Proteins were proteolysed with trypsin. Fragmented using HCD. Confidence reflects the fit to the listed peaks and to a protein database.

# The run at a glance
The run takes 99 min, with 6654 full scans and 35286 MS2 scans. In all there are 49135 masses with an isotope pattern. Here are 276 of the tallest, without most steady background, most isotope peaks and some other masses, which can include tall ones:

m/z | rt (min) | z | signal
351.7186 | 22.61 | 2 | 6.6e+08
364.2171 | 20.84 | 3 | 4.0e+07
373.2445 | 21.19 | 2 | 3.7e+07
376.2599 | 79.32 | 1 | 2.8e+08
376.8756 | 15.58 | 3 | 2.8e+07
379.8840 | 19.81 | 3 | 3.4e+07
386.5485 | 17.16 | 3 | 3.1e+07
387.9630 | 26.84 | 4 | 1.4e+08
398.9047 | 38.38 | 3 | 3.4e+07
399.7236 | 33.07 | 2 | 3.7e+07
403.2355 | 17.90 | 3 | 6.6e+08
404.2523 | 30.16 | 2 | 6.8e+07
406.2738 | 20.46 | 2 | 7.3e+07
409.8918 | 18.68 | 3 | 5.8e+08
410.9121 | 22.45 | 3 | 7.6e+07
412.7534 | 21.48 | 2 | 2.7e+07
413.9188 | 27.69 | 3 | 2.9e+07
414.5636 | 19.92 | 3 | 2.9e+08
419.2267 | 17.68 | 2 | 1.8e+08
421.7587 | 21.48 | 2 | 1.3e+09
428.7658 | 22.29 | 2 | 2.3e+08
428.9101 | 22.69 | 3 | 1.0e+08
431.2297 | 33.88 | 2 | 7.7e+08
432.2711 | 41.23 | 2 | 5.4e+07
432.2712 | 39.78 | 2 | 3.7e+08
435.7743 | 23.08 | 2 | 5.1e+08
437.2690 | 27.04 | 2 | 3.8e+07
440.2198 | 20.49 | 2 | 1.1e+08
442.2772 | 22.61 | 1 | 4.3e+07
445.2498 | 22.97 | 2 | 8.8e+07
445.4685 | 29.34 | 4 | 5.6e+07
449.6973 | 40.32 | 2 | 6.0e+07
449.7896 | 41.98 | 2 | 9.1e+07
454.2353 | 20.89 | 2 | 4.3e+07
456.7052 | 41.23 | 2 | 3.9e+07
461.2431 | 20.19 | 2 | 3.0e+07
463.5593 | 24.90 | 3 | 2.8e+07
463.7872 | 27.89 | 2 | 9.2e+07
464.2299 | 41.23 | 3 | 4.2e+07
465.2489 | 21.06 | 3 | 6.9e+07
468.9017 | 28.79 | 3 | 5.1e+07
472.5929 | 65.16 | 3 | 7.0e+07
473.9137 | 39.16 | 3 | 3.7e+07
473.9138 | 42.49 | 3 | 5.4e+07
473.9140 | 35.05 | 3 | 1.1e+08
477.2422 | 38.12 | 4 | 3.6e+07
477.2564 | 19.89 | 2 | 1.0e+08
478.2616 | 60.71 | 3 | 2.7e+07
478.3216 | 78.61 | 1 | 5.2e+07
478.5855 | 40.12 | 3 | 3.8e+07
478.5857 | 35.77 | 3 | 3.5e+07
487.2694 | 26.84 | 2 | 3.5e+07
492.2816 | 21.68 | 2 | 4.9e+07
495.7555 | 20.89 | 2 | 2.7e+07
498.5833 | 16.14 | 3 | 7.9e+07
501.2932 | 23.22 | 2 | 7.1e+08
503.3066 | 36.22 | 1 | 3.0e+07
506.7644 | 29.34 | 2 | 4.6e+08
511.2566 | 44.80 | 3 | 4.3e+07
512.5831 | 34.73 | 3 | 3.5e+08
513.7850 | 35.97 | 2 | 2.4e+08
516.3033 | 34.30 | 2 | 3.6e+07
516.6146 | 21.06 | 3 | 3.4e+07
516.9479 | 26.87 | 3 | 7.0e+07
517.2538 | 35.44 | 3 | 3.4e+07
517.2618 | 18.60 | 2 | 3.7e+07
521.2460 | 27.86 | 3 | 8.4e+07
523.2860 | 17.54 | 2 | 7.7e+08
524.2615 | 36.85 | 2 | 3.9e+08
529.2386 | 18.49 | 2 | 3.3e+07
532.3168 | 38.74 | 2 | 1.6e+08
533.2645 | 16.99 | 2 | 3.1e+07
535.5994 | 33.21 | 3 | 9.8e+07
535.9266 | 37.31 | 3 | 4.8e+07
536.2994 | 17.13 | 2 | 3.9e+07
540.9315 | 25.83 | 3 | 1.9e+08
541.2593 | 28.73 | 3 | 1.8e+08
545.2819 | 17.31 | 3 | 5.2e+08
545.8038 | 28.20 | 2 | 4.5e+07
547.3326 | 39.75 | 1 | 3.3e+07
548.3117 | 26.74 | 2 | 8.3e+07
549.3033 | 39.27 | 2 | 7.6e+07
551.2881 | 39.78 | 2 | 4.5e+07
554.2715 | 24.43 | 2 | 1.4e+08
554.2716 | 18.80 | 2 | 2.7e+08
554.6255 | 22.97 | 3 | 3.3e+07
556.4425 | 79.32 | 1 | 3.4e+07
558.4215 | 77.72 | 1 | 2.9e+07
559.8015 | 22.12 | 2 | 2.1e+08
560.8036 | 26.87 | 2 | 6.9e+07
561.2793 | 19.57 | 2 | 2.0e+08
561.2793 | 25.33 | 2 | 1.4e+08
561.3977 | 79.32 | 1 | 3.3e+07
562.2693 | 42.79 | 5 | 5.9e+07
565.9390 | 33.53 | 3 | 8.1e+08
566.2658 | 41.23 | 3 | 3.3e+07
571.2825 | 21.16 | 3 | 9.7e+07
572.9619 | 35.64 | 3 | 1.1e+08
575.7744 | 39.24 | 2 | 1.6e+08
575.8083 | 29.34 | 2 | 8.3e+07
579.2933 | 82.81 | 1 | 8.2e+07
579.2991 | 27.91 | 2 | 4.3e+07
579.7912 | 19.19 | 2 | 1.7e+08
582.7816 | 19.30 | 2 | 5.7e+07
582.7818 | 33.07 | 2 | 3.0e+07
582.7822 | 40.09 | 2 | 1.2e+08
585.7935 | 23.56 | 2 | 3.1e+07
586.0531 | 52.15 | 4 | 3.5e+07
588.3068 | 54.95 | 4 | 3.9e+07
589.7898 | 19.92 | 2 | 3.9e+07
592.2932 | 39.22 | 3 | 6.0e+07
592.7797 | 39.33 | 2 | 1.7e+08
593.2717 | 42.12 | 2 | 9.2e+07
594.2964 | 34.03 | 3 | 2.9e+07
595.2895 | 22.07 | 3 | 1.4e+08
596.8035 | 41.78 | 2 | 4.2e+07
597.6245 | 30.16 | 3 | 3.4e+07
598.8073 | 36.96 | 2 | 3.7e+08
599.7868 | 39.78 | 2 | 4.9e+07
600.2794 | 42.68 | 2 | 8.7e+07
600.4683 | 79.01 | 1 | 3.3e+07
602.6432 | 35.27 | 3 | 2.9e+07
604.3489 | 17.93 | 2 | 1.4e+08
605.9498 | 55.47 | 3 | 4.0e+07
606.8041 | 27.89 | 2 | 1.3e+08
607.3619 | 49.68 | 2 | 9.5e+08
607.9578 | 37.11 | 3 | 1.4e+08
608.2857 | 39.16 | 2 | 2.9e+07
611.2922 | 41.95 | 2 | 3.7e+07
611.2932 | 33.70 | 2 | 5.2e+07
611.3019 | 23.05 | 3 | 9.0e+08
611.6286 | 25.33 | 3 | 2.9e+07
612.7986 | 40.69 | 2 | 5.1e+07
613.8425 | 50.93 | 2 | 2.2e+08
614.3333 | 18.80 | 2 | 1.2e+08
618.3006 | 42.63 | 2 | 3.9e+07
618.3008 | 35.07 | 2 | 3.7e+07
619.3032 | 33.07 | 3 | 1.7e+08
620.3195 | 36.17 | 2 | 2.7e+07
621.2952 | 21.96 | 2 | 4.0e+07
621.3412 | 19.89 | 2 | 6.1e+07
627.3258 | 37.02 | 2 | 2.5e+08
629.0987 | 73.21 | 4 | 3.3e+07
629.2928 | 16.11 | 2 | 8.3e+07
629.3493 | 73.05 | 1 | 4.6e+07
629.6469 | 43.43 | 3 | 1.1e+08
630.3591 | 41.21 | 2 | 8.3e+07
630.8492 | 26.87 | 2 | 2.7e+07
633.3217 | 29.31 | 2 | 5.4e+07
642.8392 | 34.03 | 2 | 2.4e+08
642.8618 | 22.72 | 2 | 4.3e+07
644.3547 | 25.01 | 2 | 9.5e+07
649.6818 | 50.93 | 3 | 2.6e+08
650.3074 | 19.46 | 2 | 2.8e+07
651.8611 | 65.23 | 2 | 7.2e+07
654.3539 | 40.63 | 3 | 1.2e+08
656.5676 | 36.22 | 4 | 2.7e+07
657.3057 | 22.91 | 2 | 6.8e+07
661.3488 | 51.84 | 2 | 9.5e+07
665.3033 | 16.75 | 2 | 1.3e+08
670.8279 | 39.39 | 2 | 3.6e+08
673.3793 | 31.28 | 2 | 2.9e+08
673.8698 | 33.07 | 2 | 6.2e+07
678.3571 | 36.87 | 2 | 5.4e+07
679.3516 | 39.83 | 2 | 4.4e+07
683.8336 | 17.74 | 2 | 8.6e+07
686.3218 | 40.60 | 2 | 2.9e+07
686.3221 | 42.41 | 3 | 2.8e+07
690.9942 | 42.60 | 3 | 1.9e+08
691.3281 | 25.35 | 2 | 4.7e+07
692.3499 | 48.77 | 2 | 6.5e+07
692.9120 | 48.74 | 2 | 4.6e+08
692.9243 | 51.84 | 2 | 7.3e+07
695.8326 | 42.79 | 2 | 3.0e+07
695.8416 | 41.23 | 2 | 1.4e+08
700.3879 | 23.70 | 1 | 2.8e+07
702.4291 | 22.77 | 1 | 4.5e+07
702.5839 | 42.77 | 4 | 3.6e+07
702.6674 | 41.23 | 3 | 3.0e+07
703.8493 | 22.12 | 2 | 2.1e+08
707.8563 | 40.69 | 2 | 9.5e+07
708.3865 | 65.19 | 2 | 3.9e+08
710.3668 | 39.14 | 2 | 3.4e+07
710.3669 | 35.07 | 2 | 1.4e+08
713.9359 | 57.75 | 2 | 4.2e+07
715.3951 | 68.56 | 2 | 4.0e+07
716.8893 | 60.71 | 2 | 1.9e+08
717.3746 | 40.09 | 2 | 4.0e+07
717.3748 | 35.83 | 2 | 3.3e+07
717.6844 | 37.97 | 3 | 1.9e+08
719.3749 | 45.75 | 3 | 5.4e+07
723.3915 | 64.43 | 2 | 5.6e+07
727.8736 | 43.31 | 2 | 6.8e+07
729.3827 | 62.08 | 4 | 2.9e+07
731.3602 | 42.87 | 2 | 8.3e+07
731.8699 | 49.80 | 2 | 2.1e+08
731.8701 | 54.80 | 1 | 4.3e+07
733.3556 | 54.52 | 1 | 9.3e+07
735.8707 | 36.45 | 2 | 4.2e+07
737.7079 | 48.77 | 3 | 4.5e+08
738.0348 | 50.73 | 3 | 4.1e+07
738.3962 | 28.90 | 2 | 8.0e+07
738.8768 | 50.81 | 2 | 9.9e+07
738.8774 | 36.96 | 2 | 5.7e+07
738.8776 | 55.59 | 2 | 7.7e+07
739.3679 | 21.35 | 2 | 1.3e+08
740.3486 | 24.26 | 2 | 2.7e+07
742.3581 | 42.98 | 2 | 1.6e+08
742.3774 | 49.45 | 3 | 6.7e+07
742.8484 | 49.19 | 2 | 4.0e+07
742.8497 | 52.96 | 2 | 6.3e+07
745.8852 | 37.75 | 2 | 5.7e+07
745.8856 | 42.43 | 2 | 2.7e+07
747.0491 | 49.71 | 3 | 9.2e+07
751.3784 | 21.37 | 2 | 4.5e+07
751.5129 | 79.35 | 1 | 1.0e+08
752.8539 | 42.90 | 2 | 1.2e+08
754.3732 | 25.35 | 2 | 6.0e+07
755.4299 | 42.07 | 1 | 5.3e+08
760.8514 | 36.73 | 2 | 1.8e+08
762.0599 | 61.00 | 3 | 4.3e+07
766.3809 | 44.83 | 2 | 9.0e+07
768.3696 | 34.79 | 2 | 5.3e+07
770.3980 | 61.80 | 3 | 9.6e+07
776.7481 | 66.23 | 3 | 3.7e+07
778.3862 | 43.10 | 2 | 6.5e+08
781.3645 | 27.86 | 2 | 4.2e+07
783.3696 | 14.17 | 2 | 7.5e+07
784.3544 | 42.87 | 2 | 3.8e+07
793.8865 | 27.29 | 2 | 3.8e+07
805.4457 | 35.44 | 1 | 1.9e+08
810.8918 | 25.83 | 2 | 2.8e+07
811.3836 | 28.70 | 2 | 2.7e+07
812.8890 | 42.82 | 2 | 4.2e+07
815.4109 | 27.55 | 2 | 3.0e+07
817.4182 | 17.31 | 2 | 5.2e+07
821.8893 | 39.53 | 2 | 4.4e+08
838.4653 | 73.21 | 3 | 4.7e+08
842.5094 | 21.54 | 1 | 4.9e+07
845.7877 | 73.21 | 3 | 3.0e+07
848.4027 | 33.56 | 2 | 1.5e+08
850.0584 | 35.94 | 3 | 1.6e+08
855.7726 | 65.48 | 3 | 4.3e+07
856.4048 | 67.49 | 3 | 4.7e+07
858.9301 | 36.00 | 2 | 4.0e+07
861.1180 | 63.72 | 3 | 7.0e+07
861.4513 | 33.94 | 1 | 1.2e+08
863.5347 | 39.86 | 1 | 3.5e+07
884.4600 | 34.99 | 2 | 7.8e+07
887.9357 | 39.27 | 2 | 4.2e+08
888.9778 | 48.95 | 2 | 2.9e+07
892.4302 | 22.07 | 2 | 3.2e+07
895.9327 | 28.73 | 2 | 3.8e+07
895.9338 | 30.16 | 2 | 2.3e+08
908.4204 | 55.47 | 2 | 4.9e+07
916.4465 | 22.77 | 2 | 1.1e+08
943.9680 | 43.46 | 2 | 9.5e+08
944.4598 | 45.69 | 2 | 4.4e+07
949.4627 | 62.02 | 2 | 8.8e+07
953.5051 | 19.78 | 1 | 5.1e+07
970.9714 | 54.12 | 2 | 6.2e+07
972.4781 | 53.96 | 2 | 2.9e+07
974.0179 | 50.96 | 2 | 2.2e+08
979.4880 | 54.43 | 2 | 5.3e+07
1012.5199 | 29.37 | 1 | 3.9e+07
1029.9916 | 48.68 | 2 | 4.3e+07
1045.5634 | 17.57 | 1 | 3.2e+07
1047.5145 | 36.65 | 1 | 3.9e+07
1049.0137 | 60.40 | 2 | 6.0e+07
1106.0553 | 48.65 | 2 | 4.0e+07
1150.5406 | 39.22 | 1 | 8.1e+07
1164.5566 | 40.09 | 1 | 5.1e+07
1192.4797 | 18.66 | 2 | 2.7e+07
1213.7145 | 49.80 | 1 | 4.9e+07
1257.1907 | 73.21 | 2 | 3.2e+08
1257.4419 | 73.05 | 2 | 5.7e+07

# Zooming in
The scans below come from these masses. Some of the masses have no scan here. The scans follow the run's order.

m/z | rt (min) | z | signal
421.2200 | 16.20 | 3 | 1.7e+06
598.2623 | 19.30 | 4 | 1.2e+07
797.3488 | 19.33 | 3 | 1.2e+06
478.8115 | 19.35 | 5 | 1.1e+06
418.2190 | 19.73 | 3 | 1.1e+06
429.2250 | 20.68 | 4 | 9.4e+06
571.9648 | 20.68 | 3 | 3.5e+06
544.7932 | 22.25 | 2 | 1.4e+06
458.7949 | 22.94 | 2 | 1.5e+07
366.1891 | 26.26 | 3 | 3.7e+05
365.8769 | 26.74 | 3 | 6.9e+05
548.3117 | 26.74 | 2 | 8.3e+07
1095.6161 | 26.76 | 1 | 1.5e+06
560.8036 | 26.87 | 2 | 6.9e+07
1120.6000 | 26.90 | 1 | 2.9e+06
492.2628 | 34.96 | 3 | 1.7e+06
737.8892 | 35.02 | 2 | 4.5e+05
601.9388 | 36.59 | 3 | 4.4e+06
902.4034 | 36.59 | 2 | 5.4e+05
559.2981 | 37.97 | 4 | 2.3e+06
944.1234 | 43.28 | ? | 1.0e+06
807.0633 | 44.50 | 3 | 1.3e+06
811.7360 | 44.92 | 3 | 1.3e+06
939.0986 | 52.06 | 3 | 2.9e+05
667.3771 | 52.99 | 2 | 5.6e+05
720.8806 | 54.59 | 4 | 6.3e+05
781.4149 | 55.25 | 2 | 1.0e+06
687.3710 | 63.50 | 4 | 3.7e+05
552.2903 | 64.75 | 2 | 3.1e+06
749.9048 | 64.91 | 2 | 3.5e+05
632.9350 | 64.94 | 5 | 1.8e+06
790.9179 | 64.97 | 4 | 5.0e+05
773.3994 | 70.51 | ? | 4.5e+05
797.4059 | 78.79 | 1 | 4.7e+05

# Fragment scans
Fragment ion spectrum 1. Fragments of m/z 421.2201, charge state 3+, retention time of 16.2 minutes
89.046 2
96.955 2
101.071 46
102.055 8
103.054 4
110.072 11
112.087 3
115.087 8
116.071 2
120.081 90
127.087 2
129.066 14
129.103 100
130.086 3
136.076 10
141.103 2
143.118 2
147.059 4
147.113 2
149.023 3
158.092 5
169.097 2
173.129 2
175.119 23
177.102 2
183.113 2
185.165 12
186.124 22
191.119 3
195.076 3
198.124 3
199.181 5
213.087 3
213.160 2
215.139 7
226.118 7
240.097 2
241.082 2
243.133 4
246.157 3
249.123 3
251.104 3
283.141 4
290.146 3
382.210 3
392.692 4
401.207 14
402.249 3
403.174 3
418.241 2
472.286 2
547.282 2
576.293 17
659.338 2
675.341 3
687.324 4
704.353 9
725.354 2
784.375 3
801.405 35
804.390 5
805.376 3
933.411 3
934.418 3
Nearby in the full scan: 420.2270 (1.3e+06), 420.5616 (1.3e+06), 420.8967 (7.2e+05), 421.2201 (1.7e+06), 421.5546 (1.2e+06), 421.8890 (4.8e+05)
Labelled peaks:
m/z 175.119: y1
m/z 246.157: y2
m/z 576.293: y5
m/z 704.353: y6
m/z 801.405: y7
m/z 401.207: y7²⁺
m/z 129.066: b2
m/z 158.092: y1-NH3
m/z 403.174: y3-NH3
m/z 687.324: y6-NH3
m/z 784.375: y7-NH3
m/z 392.692: y7-NH3²⁺
m/z 101.071: a2
m/z 186.124: GK internal
m/z 198.124: PQ-CO internal
m/z 226.118: PQ internal
m/z 283.141: PQG internal
m/z 382.210: PQGV internal
m/z 112.087: immonium R-NH3
m/z 120.081: immonium F
Match: GAFGKPQGVC(pam)AR
Confidence: 0.75

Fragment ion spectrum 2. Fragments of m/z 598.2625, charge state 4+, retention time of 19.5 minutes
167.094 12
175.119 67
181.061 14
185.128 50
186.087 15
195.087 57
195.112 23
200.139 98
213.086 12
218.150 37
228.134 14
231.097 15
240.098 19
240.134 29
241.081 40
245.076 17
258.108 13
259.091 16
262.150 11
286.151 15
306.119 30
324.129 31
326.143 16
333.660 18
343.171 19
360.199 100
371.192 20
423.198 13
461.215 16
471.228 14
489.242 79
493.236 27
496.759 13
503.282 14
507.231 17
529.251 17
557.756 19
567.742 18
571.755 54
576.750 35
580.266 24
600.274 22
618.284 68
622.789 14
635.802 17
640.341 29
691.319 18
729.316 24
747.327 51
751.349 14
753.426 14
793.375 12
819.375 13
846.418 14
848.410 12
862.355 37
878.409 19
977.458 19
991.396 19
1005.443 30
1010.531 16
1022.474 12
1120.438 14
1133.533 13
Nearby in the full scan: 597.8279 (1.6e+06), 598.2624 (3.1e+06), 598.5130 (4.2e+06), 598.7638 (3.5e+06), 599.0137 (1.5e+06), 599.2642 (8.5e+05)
Labelled peaks:
m/z 175.119: y1
m/z 360.199: y3
m/z 489.242: y4
m/z 618.284: y5
m/z 747.327: y6
m/z 862.355: y7
m/z 991.396: y8
m/z 1120.438: y9
m/z 195.087: b2
m/z 324.129: b3
m/z 333.660: b5²⁺
m/z 507.231: b8²⁺
m/z 571.755: b9²⁺
m/z 635.802: b10²⁺
m/z 286.151: y2-NH3
m/z 343.171: y3-NH3
m/z 471.228: y4-H2O
m/z 600.274: y5-H2O
m/z 729.316: y6-H2O
m/z 306.119: b3-H2O
m/z 691.319: b11-H2O²⁺
m/z 167.094: a2
m/z 186.087: GQ internal
m/z 231.097: EE-CO internal
m/z 241.081: EE-H2O internal
m/z 245.076: ED internal
m/z 259.091: EE internal
m/z 529.251: GEWR internal
Match: HGEWRPSYEKEEDEEEGQR
Confidence: 0.99

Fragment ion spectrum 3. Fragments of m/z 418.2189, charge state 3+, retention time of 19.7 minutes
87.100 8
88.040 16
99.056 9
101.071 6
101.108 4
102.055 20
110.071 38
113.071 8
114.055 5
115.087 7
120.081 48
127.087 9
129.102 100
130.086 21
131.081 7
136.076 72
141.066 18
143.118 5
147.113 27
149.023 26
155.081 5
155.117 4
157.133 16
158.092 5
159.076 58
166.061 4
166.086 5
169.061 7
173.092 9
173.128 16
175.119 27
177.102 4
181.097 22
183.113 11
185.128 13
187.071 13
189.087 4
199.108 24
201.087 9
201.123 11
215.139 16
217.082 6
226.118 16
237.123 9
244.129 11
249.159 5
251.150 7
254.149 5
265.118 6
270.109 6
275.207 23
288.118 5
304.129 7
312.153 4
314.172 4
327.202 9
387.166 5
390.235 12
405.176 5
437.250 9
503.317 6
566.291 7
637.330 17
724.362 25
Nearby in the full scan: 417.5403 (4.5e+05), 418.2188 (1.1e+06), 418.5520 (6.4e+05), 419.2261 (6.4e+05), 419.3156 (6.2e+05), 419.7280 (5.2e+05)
Labelled peaks: nothing assigned
Match: no peptide assigned

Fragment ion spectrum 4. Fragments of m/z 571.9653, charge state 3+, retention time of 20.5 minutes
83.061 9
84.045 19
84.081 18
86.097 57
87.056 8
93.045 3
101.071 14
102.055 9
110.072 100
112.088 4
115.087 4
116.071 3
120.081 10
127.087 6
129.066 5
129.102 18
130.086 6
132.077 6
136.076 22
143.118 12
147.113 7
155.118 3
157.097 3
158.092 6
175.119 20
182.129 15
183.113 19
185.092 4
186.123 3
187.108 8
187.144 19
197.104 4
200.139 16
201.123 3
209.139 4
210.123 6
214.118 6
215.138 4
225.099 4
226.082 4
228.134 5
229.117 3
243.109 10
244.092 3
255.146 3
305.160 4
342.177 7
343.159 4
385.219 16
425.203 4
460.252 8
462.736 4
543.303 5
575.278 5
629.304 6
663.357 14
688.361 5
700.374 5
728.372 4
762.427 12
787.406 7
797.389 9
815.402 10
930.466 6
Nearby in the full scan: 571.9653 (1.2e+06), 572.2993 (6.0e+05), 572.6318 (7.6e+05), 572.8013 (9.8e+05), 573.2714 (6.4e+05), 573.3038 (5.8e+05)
Labelled peaks:
m/z 175.119: y1
m/z 663.357: y5
m/z 762.427: y6
m/z 543.303: y9²⁺
m/z 629.304: b6
m/z 728.372: b7
m/z 815.402: b8
m/z 158.092: y1-NH3
m/z 305.160: y2-NH3
m/z 797.389: b8-H2O
m/z 700.374: a7
m/z 787.406: a8
m/z 342.177: VNQ internal
m/z 84.045: immonium Q-NH3
m/z 87.056: immonium N
m/z 101.071: immonium Q
m/z 110.072: immonium H
m/z 112.088: immonium R-NH3
m/z 120.081: immonium F
Match: TNDRAAVSHVNQVFR
Confidence: 0.90

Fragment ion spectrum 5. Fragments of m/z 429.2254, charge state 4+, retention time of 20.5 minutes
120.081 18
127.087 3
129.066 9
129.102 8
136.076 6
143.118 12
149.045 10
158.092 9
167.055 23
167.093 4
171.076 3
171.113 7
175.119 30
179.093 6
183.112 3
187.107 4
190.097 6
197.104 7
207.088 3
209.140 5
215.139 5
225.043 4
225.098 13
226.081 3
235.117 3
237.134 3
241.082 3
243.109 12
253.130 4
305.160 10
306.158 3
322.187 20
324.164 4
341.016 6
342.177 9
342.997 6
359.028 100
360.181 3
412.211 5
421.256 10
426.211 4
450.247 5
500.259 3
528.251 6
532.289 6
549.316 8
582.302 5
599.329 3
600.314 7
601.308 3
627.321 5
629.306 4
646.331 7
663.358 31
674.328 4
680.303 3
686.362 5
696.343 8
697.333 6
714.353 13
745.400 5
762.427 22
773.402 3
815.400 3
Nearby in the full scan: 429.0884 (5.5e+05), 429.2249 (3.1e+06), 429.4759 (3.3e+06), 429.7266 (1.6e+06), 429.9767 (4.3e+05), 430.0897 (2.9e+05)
Same neutral mass as scan 4, in a different charge state and at about the same time. The peaks in common include that scan's b6, b8, y1, y5 and y6.
Labelled peaks:
m/z 175.119: y1
m/z 322.187: y2
m/z 421.256: y3
m/z 549.316: y4
m/z 663.358: y5
m/z 762.427: y6
m/z 450.247: y7²⁺
m/z 629.306: b6
m/z 815.400: b8
m/z 158.092: y1-NH3
m/z 305.160: y2-NH3
m/z 532.289: y4-NH3
m/z 646.331: y5-NH3
m/z 745.400: y6-NH3
m/z 601.308: a6
m/z 306.158: VSH-H2O internal
m/z 324.164: VSH internal
m/z 342.177: VNQ internal
m/z 120.081: immonium F
Match: TNDRAAVSHVNQVFR
Confidence: 0.99

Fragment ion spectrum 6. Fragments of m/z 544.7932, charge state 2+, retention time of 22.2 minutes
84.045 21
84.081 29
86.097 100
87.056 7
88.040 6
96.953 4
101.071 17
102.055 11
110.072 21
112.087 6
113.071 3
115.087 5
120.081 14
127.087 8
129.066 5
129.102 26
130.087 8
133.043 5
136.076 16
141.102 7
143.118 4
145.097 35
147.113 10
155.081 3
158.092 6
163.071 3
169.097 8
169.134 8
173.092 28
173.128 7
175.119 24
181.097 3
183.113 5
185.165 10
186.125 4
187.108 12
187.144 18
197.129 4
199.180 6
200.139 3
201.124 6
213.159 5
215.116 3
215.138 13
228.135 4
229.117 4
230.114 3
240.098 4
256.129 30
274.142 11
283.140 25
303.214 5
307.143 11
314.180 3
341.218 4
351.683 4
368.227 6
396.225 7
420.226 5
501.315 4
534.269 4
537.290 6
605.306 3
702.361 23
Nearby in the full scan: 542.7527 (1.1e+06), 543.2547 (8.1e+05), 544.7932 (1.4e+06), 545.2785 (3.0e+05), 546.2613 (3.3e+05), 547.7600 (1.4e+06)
Labelled peaks:
m/z 147.113: y1
m/z 307.143: y2
m/z 420.226: y3
m/z 534.269: y4
m/z 605.306: y5
m/z 702.361: y6
m/z 351.683: y6²⁺
m/z 173.092: b2
m/z 274.142: b3
m/z 129.102: y1-H2O
m/z 130.087: y1-NH3
m/z 155.081: b2-H2O
m/z 256.129: b3-H2O
m/z 145.097: a2
m/z 283.140: PAN internal
m/z 396.225: IPAN internal
m/z 84.081: immonium K-NH3
m/z 86.097: immonium L/I
m/z 87.056: immonium N
m/z 133.043: immonium C(cam)
Match: TATIPANLC(cam)K
Confidence: 0.99

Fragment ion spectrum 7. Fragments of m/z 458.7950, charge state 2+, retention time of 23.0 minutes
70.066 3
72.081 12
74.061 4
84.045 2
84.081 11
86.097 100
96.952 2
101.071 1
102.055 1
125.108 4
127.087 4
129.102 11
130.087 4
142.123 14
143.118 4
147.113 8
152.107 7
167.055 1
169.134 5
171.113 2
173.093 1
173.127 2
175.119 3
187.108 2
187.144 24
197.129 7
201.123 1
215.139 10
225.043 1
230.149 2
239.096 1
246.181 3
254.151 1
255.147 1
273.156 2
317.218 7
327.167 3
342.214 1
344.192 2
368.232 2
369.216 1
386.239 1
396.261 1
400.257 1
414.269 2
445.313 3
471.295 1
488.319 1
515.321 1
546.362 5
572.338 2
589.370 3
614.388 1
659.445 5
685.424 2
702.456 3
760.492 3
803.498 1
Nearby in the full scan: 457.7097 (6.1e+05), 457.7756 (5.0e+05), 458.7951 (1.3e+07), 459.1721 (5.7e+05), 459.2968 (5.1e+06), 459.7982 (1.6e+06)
Labelled peaks:
m/z 147.113: y1
m/z 246.181: y2
m/z 317.218: y3
m/z 488.319: y4
m/z 589.370: y5
m/z 702.456: y6
m/z 803.498: y7
m/z 215.139: b2
m/z 129.102: y1-H2O
m/z 130.087: y1-NH3
m/z 471.295: y4-NH3
m/z 572.338: y5-NH3
m/z 685.424: y6-NH3
m/z 197.129: b2-H2O
m/z 187.144: a2
m/z 143.118: AV-CO internal
m/z 171.113: AV internal
m/z 255.147: TK(carb)-H2O internal
m/z 273.156: TK(carb) internal
m/z 342.214: K(carb)AV internal
m/z 344.192: TK(carb)A internal
m/z 368.232: LTK(carb)-H2O internal
m/z 386.239: LTK(carb) internal
m/z 72.081: immonium V
m/z 74.061: immonium T
m/z 84.081: immonium K-NH3
m/z 86.097: immonium L/I
Match: LTLTK(carb)AVK
Confidence: 0.90

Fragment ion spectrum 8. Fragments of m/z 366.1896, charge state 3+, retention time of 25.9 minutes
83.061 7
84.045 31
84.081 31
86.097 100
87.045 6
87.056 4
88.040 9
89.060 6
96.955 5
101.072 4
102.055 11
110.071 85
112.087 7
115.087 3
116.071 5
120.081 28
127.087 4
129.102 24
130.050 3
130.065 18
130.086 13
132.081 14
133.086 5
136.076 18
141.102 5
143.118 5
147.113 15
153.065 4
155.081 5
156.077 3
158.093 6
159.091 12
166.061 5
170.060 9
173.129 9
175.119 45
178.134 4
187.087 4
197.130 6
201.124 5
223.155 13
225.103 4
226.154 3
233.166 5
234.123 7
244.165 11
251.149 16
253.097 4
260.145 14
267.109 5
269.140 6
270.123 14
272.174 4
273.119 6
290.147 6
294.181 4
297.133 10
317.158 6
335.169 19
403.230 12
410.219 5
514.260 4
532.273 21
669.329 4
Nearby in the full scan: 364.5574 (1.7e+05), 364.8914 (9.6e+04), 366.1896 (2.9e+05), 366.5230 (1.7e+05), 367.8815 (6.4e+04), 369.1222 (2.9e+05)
Labelled peaks:
m/z 175.119: y1
m/z 290.147: y2
m/z 403.230: y3
m/z 532.273: y4
m/z 669.329: y5
m/z 335.169: y5²⁺
m/z 158.093: y1-NH3
m/z 273.119: y2-NH3
m/z 514.260: y4-H2O
m/z 297.133: b2-H2O
m/z 410.219: b3-H2O
m/z 101.072: a1
m/z 223.155: LH-CO internal
m/z 251.149: LH internal
m/z 267.109: HE internal
m/z 84.045: immonium E-H2O
m/z 86.097: immonium L/I
m/z 88.040: immonium D
m/z 102.055: immonium E
m/z 110.071: immonium H
m/z 112.087: immonium R-NH3
m/z 159.091: immonium W
Match: QWLHEIDR
Confidence: 0.99

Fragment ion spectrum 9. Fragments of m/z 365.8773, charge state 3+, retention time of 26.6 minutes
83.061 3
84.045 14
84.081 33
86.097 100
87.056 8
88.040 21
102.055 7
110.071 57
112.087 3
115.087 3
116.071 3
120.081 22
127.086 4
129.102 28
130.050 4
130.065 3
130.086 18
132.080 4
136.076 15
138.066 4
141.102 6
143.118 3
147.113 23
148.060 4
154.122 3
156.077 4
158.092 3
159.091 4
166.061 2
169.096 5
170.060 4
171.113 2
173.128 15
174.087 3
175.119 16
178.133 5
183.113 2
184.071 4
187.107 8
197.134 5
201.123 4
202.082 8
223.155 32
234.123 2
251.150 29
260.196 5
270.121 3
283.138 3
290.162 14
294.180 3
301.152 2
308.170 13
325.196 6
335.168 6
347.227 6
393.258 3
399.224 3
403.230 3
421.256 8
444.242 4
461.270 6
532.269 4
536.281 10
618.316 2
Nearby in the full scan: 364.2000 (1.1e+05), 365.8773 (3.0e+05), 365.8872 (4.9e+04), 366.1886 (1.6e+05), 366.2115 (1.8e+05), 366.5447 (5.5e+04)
Labelled peaks:
m/z 147.113: y1
m/z 260.196: y2
m/z 347.227: y3
m/z 461.270: y4
m/z 251.150: b2
m/z 308.170: b3
m/z 421.256: b4
m/z 536.281: b5
m/z 129.102: y1-H2O
m/z 130.086: y1-NH3
m/z 444.242: y4-NH3
m/z 290.162: b3-H2O
m/z 223.155: a2
m/z 393.258: a4
m/z 143.118: IG-CO internal
m/z 171.113: IG internal
m/z 173.128: SI-CO internal
m/z 174.087: NS-CO internal
m/z 183.113: SI-H2O internal
m/z 184.071: NS-H2O internal
m/z 201.123: SI internal
m/z 202.082: NS internal
m/z 283.138: VNS-H2O internal
m/z 301.152: VNS internal
m/z 399.224: IGID internal
m/z 84.081: immonium K-NH3
m/z 86.097: immonium L/I
m/z 87.056: immonium N
m/z 88.040: immonium D
m/z 110.071: immonium H
Match: HIGIDVNSIK
Confidence: 0.99

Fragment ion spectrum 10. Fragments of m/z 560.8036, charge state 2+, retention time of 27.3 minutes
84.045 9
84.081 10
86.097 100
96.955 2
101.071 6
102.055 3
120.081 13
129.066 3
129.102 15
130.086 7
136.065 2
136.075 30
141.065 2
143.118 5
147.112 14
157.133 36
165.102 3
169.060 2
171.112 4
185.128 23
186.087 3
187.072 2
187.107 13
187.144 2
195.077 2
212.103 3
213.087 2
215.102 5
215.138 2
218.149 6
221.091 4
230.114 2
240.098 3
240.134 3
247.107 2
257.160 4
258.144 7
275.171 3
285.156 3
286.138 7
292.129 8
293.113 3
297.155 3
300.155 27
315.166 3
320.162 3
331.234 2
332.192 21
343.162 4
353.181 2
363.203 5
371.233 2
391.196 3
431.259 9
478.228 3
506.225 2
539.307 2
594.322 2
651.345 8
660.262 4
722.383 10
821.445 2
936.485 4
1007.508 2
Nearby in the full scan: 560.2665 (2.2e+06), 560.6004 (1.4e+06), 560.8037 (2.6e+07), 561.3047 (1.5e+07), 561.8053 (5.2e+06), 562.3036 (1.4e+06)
Labelled peaks:
m/z 147.112: y1
m/z 275.171: y2
m/z 332.192: y3
m/z 431.259: y4
m/z 594.322: y5
m/z 651.345: y6
m/z 722.383: y7
m/z 821.445: y8
m/z 936.485: y9
m/z 1007.508: y10
m/z 185.128: b2
m/z 300.155: b3
m/z 129.102: y1-H2O
m/z 130.086: y1-NH3
m/z 257.160: y2-H2O
m/z 258.144: y2-NH3
m/z 315.166: y3-NH3
m/z 353.181: y7-NH3²⁺
m/z 157.133: a2
m/z 129.066: AG internal
m/z 143.118: VA-CO internal
m/z 171.112: VA internal
m/z 186.087: GQ internal
m/z 187.072: AD internal
m/z 187.107: DV-CO internal
m/z 215.102: DV internal
m/z 221.091: GY internal
m/z 285.156: VGQ internal
m/z 286.138: ADV internal
m/z 292.129: AGY internal
m/z 320.162: GYV internal
m/z 343.162: DVAG internal
m/z 391.196: VAGY internal
m/z 84.045: immonium Q-NH3
m/z 84.081: immonium K-NH3
m/z 86.097: immonium L/I
m/z 101.071: immonium Q
m/z 136.075: immonium Y
Match: LADVAGYVGQK
Confidence: 0.99

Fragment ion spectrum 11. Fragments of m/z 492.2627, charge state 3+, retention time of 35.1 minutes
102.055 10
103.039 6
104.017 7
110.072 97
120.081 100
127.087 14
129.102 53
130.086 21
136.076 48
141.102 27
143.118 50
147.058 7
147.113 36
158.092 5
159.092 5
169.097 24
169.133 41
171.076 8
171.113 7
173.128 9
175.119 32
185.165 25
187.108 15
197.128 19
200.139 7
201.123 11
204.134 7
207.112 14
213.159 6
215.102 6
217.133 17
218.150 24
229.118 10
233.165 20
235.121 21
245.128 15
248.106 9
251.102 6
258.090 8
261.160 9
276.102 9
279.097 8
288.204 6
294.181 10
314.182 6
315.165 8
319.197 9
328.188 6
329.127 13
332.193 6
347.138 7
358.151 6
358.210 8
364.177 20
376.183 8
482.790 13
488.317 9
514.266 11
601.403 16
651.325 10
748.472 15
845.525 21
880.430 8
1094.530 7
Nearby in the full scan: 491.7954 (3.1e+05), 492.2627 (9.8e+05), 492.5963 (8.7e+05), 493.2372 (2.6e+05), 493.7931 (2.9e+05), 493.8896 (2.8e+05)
Labelled peaks:
m/z 147.113: y1
m/z 294.181: y2
m/z 514.266: y4
m/z 651.325: y5
m/z 880.430: y7
m/z 1094.530: y9
m/z 169.097: b2
m/z 129.102: y1-H2O
m/z 130.086: y1-NH3
m/z 141.102: a2
m/z 328.188: VID internal
m/z 358.151: HGY internal
m/z 110.072: immonium H
m/z 120.081: immonium F
m/z 136.076: immonium Y
Match: APVIDVTQHGYFK
Confidence: 0.99
Likely also present: HPFILSIR (2+, m/z 491.80): y1 175.119, b2 235.121, y2 288.204, y4 488.317, y5 601.403, y6 748.472, y7 845.525

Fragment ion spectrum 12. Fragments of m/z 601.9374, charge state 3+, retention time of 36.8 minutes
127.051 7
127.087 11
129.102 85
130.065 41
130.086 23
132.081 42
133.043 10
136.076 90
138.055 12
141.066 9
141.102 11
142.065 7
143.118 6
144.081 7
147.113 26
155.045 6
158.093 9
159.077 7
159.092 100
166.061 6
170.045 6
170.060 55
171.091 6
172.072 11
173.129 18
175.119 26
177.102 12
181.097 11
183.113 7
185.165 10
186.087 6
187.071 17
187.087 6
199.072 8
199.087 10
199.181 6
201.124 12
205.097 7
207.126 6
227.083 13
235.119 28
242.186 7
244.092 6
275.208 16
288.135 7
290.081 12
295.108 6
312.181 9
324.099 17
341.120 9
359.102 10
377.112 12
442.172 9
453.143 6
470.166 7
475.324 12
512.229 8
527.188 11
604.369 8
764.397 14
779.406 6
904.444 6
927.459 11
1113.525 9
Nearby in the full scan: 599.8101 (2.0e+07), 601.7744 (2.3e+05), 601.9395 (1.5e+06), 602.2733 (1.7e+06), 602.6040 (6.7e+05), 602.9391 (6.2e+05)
Labelled peaks:
m/z 147.113: y1
m/z 275.208: y2
m/z 475.324: y4
m/z 604.369: y5
m/z 764.397: y6
m/z 927.459: y7
m/z 1113.525: y9
m/z 129.102: y1-H2O
m/z 130.086: y1-NH3
m/z 470.166: b4-NH3
m/z 527.188: b5-NH3
m/z 359.102: C(cam)ES-H2O internal
m/z 377.112: C(cam)ES internal
m/z 453.143: EYC(cam) internal
m/z 133.043: immonium C(cam)
m/z 136.076: immonium Y
m/z 159.092: immonium W
Match: WGNEGFGEYC(cam)ESLKK
Confidence: 0.99

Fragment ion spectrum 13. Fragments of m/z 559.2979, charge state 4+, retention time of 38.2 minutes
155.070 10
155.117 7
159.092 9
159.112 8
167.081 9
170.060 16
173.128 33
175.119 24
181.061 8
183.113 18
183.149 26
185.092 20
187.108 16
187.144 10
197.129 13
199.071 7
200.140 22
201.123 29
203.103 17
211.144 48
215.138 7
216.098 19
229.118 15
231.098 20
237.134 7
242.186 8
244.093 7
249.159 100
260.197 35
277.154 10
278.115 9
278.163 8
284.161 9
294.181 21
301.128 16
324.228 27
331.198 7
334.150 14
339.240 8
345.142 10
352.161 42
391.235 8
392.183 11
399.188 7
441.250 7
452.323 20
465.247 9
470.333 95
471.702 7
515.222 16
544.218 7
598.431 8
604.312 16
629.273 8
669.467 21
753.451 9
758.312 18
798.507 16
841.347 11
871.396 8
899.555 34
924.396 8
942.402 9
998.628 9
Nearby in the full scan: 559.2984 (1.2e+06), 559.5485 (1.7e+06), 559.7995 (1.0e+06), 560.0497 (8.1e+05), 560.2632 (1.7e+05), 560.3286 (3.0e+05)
Labelled peaks:
m/z 260.197: y2
m/z 187.144: y3²⁺
m/z 470.333: y4
m/z 598.431: y5
m/z 669.467: y6
m/z 798.507: y7
m/z 899.555: y8
m/z 998.628: y9
m/z 277.154: b2
m/z 392.183: b3
m/z 242.186: y2-H2O
m/z 452.323: y4-H2O
m/z 249.159: a2
m/z 324.228: PLL internal
m/z 339.240: KPL internal
m/z 345.142: NET internal
m/z 352.161: DVH internal
m/z 465.247: IDVH internal
m/z 515.222: DVHY internal
m/z 544.218: HYNE internal
Match: YIDVHYNETTVTEAKPLLK
Confidence: 0.99

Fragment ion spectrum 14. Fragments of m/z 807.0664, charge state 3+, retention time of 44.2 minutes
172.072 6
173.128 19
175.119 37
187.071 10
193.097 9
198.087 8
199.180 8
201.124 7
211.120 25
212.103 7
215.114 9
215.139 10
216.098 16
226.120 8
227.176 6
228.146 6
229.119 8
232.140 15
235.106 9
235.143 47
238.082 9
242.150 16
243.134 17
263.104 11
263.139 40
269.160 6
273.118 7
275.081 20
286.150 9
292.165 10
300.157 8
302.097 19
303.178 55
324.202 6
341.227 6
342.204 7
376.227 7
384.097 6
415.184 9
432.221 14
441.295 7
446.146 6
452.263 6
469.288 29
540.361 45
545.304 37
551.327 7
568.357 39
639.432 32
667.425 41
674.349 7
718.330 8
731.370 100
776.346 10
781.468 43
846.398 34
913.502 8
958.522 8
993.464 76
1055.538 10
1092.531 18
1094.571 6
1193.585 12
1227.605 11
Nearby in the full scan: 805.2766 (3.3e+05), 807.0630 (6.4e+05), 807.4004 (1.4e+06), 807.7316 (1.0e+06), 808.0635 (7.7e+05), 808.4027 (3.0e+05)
Labelled peaks:
m/z 175.119: y1
m/z 232.140: y2
m/z 303.178: y3
m/z 432.221: y4
m/z 545.304: y5
m/z 674.349: y6
m/z 731.370: y7
m/z 846.398: y8
m/z 993.464: y9
m/z 1092.531: y10
m/z 1193.585: y11
m/z 228.146: b2
m/z 341.227: b3
m/z 469.288: b4
m/z 568.357: b5
m/z 667.425: b6
m/z 781.468: b7
m/z 1055.538: b9
m/z 215.114: y2-NH3
m/z 286.150: y3-NH3
m/z 415.184: y8-NH3²⁺
m/z 211.120: b2-NH3
m/z 324.202: b3-NH3
m/z 452.263: b4-NH3
m/z 551.327: b5-NH3
m/z 441.295: a4
m/z 540.361: a5
m/z 639.432: a6
m/z 172.072: NG internal
m/z 173.128: TV-CO internal
m/z 187.071: GE internal
m/z 198.087: NT-H2O internal
m/z 201.124: TV internal
m/z 215.139: EL-CO internal
m/z 216.098: NT internal
m/z 235.106: FD-CO internal
m/z 242.150: LQ internal
m/z 243.134: EL internal
m/z 263.104: FD internal
m/z 273.118: GNT internal
m/z 275.081: NC(cam) internal
m/z 300.157: GEL internal
m/z 302.097: DGE internal
m/z 446.146: NC(cam)NG internal
Match: ARLQVVNC(cam)NGNTVFDGELEAGR
Confidence: 0.99

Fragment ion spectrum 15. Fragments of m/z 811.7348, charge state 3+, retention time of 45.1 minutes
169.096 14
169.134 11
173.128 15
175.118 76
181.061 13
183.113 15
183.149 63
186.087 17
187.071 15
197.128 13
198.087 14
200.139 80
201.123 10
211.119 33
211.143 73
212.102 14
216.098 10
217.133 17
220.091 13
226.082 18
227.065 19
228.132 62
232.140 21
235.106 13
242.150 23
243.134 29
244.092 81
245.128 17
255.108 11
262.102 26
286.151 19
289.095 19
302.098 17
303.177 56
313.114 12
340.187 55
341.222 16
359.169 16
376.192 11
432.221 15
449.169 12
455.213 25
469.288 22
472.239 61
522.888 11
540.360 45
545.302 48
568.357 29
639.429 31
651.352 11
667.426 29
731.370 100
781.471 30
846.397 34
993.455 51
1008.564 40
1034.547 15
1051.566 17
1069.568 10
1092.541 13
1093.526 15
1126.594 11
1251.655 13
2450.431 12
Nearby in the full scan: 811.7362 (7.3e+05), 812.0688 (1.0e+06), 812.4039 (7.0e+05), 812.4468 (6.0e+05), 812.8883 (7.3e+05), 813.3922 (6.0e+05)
Labelled peaks: nothing assigned
Match: no reliable match

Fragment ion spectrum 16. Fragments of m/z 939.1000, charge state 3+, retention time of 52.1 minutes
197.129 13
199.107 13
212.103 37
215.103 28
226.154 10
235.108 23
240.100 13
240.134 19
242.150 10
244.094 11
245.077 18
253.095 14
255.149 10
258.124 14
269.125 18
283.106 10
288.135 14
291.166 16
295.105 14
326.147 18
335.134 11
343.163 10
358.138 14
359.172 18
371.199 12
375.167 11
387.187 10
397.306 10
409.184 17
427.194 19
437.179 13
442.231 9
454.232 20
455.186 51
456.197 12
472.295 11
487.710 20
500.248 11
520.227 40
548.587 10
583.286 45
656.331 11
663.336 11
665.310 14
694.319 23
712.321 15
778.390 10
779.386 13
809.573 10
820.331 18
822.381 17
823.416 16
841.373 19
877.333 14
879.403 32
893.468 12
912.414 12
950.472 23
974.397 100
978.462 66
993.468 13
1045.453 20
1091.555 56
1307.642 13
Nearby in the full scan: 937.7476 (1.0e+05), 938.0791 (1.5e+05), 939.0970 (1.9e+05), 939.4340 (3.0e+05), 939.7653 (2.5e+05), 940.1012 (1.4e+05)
Labelled peaks:
m/z 520.227: y4
m/z 820.331: y8
m/z 974.397: y10
m/z 487.710: y10²⁺
m/z 1045.453: y11
m/z 215.103: b2
m/z 371.199: b4
m/z 442.231: b5
m/z 822.381: b8
m/z 879.403: b9
m/z 978.462: b10
m/z 1091.555: b11
m/z 663.336: b13²⁺
m/z 245.077: y2-H2O
m/z 1307.642: b13-H2O
m/z 950.472: a10
m/z 212.103: PGG internal
m/z 240.134: AAP internal
m/z 244.094: GGE internal
m/z 269.125: PGGG internal
m/z 326.147: PGGGG internal
m/z 359.172: TWA internal
m/z 375.167: STW internal
m/z 387.187: EKE internal
m/z 409.184: HDGV internal
Match: DVVGAQHDGVIFSSTWAAPGGGGEKEED
Confidence: 0.90

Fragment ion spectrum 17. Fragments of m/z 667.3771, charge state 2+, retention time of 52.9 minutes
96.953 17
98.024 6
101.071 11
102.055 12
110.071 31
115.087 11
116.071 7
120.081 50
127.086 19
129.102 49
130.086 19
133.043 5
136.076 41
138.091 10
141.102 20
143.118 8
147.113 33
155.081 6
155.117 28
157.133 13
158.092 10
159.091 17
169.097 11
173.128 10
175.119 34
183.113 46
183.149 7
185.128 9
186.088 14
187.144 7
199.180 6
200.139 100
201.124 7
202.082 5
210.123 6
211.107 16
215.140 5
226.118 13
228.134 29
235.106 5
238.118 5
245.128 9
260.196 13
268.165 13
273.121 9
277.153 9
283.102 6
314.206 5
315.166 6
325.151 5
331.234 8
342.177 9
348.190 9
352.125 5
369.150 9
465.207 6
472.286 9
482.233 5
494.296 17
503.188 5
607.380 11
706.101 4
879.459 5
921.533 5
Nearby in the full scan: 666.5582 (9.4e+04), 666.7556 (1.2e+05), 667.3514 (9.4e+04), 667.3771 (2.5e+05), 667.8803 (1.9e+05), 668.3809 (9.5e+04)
Labelled peaks:
m/z 147.113: y1
m/z 260.196: y2
m/z 331.234: y3
m/z 494.296: y4
m/z 607.380: y5
m/z 921.533: y8
m/z 228.134: b2
m/z 342.177: b3
m/z 129.102: y1-H2O
m/z 130.086: y1-NH3
m/z 314.206: y3-NH3
m/z 210.123: b2-H2O
m/z 211.107: b2-NH3
m/z 325.151: b3-NH3
m/z 200.139: a2
m/z 273.121: ANS internal
m/z 315.166: NSI internal
m/z 348.190: IYA internal
m/z 136.076: immonium Y
Match: NLNANSIIYALK
Confidence: 0.50
Lower-ranked matches: NLNANSILYALK, probability 0.50

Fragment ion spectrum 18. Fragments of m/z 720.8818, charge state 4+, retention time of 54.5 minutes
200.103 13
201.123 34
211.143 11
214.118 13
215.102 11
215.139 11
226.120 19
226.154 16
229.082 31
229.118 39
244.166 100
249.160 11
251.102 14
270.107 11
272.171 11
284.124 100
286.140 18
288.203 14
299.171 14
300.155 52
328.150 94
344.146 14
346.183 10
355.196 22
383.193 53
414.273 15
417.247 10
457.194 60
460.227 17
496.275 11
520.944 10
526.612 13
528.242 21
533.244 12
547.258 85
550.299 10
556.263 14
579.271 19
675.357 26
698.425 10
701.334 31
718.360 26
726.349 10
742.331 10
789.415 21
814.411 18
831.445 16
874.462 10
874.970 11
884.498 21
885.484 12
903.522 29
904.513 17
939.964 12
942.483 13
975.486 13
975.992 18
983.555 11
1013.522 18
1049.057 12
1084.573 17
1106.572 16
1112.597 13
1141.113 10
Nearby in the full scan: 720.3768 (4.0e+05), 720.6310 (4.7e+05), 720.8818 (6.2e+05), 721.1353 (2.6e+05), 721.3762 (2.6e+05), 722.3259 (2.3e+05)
Labelled peaks:
m/z 346.183: y3
m/z 460.227: y4
m/z 547.258: y5
m/z 675.357: y6
m/z 789.415: b15²⁺
m/z 526.612: b15³⁺
m/z 874.462: y16-H2O²⁺
m/z 874.970: y16-NH3²⁺
Match: ATPAEVLAN(deam)VFGLRHSEVAQIKSNGNR isolated at M+1
Confidence: 0.50
Lower-ranked matches: ATPAEVLANVFGLRHSEVAQ(deam)IKSNGNR isolated at M+1, probability 0.10

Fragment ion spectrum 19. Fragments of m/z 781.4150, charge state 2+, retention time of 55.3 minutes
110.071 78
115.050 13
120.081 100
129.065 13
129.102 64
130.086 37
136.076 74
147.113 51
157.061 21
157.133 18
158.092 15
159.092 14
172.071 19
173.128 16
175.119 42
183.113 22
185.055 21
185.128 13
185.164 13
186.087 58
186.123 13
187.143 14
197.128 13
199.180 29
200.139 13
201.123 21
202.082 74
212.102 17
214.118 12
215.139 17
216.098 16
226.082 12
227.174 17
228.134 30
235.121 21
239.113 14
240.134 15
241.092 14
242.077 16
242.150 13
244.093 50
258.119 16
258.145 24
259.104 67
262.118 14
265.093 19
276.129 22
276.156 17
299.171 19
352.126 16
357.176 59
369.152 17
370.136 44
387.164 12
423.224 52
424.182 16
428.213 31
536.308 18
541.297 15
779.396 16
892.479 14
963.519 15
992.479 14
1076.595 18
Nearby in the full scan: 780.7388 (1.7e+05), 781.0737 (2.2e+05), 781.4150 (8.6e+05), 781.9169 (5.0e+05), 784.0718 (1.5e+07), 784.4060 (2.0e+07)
Labelled peaks:
m/z 147.113: y1
m/z 276.156: y2
m/z 423.224: y3
m/z 536.308: y4
m/z 779.396: y6
m/z 892.479: y7
m/z 963.519: y8
m/z 1076.595: y9
m/z 202.082: b2
m/z 259.104: b3
m/z 387.164: b4
m/z 129.102: y1-H2O
m/z 130.086: y1-NH3
m/z 258.145: y2-H2O
m/z 185.055: b2-NH3
m/z 241.092: b3-H2O
m/z 242.077: b3-NH3
m/z 369.152: b4-H2O
m/z 370.136: b4-NH3
m/z 299.171: AIN internal
m/z 357.176: INE internal
m/z 428.213: AINE internal
m/z 120.081: immonium F
Match: SNGQVLAINEIFEK
Confidence: 0.99

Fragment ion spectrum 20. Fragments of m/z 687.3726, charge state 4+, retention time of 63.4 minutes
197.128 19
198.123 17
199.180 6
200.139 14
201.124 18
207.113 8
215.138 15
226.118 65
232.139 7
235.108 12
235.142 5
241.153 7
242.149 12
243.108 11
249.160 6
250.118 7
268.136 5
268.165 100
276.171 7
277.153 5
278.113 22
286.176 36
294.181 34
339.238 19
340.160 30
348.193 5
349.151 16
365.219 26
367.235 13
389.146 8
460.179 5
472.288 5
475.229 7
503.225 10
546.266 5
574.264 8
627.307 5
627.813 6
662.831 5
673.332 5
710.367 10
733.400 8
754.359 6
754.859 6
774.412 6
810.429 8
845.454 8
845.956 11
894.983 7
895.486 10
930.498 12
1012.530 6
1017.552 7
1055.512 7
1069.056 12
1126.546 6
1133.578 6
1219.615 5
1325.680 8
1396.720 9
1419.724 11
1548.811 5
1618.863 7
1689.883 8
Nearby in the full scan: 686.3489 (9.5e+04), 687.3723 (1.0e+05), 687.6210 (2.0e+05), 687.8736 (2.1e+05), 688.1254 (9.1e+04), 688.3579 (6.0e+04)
Labelled peaks:
m/z 294.181: y2
m/z 365.219: y3
m/z 1017.552: y8
m/z 1219.615: y10
m/z 1419.724: y12
m/z 710.367: y12²⁺
m/z 774.412: y13²⁺
m/z 1618.863: y14
m/z 1689.883: y15
m/z 845.454: y15²⁺
m/z 894.983: y16²⁺
m/z 930.498: y17²⁺
m/z 1069.056: y19²⁺
m/z 286.176: b3
m/z 276.171: y2-H2O
m/z 277.153: y2-NH3
m/z 348.193: y3-NH3
m/z 268.165: b3-H2O
m/z 367.235: b4-H2O
m/z 1133.578: b21-NH3²⁺
m/z 242.149: AVA internal
m/z 340.160: PQN internal
m/z 349.151: NYA internal
m/z 503.225: PQNY internal
m/z 574.264: PQNYA internal
m/z 673.332: PQNYAV internal
m/z 845.956: y15²⁺ iso1
m/z 895.486: y16²⁺ iso1
Match: ALTVPQNYAVAAKSLSDRFSYVAFK
Confidence: 0.99

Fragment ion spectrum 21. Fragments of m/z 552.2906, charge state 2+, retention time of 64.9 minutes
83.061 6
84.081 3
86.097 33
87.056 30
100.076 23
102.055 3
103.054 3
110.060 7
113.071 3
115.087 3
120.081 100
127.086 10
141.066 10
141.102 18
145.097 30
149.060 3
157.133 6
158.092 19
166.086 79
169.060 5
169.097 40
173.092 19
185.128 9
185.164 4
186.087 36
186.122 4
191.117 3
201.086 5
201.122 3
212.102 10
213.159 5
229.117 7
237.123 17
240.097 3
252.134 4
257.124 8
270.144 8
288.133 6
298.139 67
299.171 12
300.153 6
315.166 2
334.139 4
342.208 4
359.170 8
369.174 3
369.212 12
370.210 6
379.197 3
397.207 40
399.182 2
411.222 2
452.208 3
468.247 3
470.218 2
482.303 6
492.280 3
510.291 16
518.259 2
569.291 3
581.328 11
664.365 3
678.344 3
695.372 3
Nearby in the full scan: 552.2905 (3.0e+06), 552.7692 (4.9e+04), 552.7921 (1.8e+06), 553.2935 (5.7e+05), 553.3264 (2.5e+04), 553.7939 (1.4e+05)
Labelled peaks:
m/z 166.086: y1
m/z 237.123: y2
m/z 173.092: b2
m/z 270.144: b3
m/z 569.291: b6
m/z 334.139: y3-NH3
m/z 518.259: y5-NH3
m/z 252.134: b3-H2O
m/z 452.208: b5-H2O
m/z 664.365: b7-H2O
m/z 145.097: a2
m/z 257.124: ANA internal
m/z 298.139: PAE internal
m/z 299.171: LAN internal
m/z 300.153: AEV internal
m/z 370.210: LANA internal
m/z 397.207: PAEV internal
m/z 510.291: PAEVL internal
m/z 581.328: PAEVLA internal
m/z 86.097: immonium L/I
m/z 87.056: immonium N
m/z 102.055: immonium E
m/z 120.081: immonium F
Match: ATPAEVLANAF
Confidence: 0.99

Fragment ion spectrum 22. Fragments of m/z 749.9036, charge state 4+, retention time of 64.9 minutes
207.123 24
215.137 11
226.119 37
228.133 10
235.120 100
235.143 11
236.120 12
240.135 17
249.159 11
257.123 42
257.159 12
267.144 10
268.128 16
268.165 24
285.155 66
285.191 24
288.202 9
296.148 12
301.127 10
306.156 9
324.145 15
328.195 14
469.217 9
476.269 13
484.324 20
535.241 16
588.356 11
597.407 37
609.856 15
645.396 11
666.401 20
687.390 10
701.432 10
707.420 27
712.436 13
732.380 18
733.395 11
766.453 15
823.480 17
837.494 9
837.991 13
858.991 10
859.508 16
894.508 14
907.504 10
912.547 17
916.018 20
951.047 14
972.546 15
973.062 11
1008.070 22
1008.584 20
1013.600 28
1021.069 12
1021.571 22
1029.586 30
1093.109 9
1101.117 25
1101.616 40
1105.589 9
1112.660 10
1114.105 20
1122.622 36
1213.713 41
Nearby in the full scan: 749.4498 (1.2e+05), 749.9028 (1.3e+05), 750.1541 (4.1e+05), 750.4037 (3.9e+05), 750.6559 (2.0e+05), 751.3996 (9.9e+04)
Labelled peaks:
m/z 687.390: y6
m/z 609.856: y10²⁺
m/z 666.401: y11²⁺
m/z 766.453: y13²⁺
m/z 823.480: y14²⁺
m/z 858.991: y15²⁺
m/z 916.018: y16²⁺
m/z 972.546: y17²⁺
m/z 1029.586: y18²⁺
m/z 1122.622: y19²⁺
m/z 285.155: b3
m/z 907.504: y16-NH3²⁺
m/z 1021.069: y18-NH3²⁺
m/z 1114.105: y19-NH3²⁺
m/z 267.144: b3-H2O
m/z 268.128: b3-NH3
m/z 257.159: a3
m/z 306.156: APH internal
m/z 469.217: YAPH internal
m/z 535.241: PHWN internal
m/z 1021.571: y18-NH3²⁺ iso1
Match: NGIYAPHWNINANSLLYVIRGE(me)GRVR
Confidence: 0.25
Lower-ranked matches: NGIYAPHWNINANSLLYVIRGEGR(me)VR, probability 0.10

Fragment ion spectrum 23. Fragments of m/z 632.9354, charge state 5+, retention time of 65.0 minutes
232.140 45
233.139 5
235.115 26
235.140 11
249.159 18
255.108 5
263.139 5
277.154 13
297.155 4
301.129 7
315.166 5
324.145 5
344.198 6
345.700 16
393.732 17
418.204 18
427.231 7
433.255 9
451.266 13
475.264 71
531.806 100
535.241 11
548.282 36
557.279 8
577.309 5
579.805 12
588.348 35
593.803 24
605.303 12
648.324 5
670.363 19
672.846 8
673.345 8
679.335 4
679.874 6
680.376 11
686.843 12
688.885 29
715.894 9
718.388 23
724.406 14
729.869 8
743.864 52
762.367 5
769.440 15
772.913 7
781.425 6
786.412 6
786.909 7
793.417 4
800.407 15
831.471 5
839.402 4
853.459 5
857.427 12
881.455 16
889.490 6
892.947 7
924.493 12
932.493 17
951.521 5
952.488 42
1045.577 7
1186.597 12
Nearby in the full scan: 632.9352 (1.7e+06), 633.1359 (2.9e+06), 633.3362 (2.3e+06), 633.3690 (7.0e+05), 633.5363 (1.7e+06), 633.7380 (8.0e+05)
Labelled peaks:
m/z 232.140: y2
m/z 418.204: y4
m/z 344.198: y6²⁺
m/z 393.732: y7²⁺
m/z 475.264: y8²⁺
m/z 531.806: y9²⁺
m/z 588.348: y10²⁺
m/z 688.885: y12²⁺
m/z 724.406: y13²⁺
m/z 781.425: y14²⁺
m/z 277.154: b2
m/z 433.255: b3
m/z 548.282: b4
m/z 605.303: b5
m/z 718.388: b6
m/z 881.455: b7
m/z 952.488: b8
m/z 1186.597: b10
m/z 593.803: b10²⁺
m/z 686.843: b11²⁺
m/z 743.864: b12²⁺
m/z 800.407: b13²⁺
m/z 857.427: b14²⁺
m/z 892.947: b15²⁺
m/z 557.279: y5-NH3
m/z 670.363: y6-NH3
m/z 932.493: y8-NH3
m/z 1045.577: y9-NH3
m/z 679.874: y12-H2O²⁺
m/z 680.376: y12-NH3²⁺
m/z 715.894: y13-NH3²⁺
m/z 772.913: y14-NH3²⁺
m/z 249.159: a2
m/z 577.309: a5
m/z 853.459: a7
m/z 924.493: a8
m/z 263.139: YV internal
m/z 297.155: NSL-H2O internal
m/z 301.129: WN internal
m/z 315.166: NSL internal
m/z 324.145: HW internal
m/z 535.241: PHWN internal
m/z 648.324: PHWNI internal
m/z 762.367: PHWNIN internal
Match: LYRN(deam)GIYAPHWNINANSLLYVIRGEGR
Confidence: 0.98

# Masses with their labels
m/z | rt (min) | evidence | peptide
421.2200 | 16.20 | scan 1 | GAFGKPQGVC(pam)AR (uncertain)
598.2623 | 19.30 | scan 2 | HGEWRPSYEKEEDEEEGQR
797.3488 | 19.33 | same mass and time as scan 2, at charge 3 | HGEWRPSYEKEEDEEEGQR
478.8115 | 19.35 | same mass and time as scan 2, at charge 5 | HGEWRPSYEKEEDEEEGQR
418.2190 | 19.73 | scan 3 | unassigned
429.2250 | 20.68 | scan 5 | TNDRAAVSHVNQVFR
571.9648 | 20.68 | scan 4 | TNDRAAVSHVNQVFR
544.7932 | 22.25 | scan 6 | TATIPANLC(cam)K
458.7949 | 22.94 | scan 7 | LTLTK(carb)AVK
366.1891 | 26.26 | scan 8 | QWLHEIDR
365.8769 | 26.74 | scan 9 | HIGIDVNSIK
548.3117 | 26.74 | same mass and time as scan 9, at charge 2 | HIGIDVNSIK
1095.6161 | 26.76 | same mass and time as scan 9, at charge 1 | HIGIDVNSIK
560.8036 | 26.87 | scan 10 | LADVAGYVGQK
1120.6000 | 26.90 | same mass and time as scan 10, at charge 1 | LADVAGYVGQK
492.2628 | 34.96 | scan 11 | APVIDVTQHGYFK
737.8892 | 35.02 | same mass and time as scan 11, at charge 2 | APVIDVTQHGYFK
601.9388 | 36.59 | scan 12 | WGNEGFGEYC(cam)ESLKK
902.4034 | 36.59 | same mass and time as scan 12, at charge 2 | WGNEGFGEYC(cam)ESLKK
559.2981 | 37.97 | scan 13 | YIDVHYNETTVTEAKPLLK
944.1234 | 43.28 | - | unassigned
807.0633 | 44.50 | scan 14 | ARLQVVNC(cam)NGNTVFDGELEAGR
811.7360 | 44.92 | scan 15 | unassigned
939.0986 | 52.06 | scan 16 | DVVGAQHDGVIFSSTWAAPGGGGEKEED
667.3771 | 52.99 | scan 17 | NLNANSIIYALK (I or L uncertain)
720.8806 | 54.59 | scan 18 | ATPAEVLAN(deam)VFGLRHSEVAQIKSNGNR isolated at M+1 (only a guess)
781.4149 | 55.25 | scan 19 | SNGQVLAINEIFEK
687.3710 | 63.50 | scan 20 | ALTVPQNYAVAAKSLSDRFSYVAFK
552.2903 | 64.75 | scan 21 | ATPAEVLANAF
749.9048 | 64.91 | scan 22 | NGIYAPHWNINANSLLYVIRGE(me)GRVR (only a guess)
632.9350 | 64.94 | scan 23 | LYRN(deam)GIYAPHWNINANSLLYVIRGEGR
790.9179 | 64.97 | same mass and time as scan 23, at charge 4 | LYRN(deam)GIYAPHWNINANSLLYVIRGEGR
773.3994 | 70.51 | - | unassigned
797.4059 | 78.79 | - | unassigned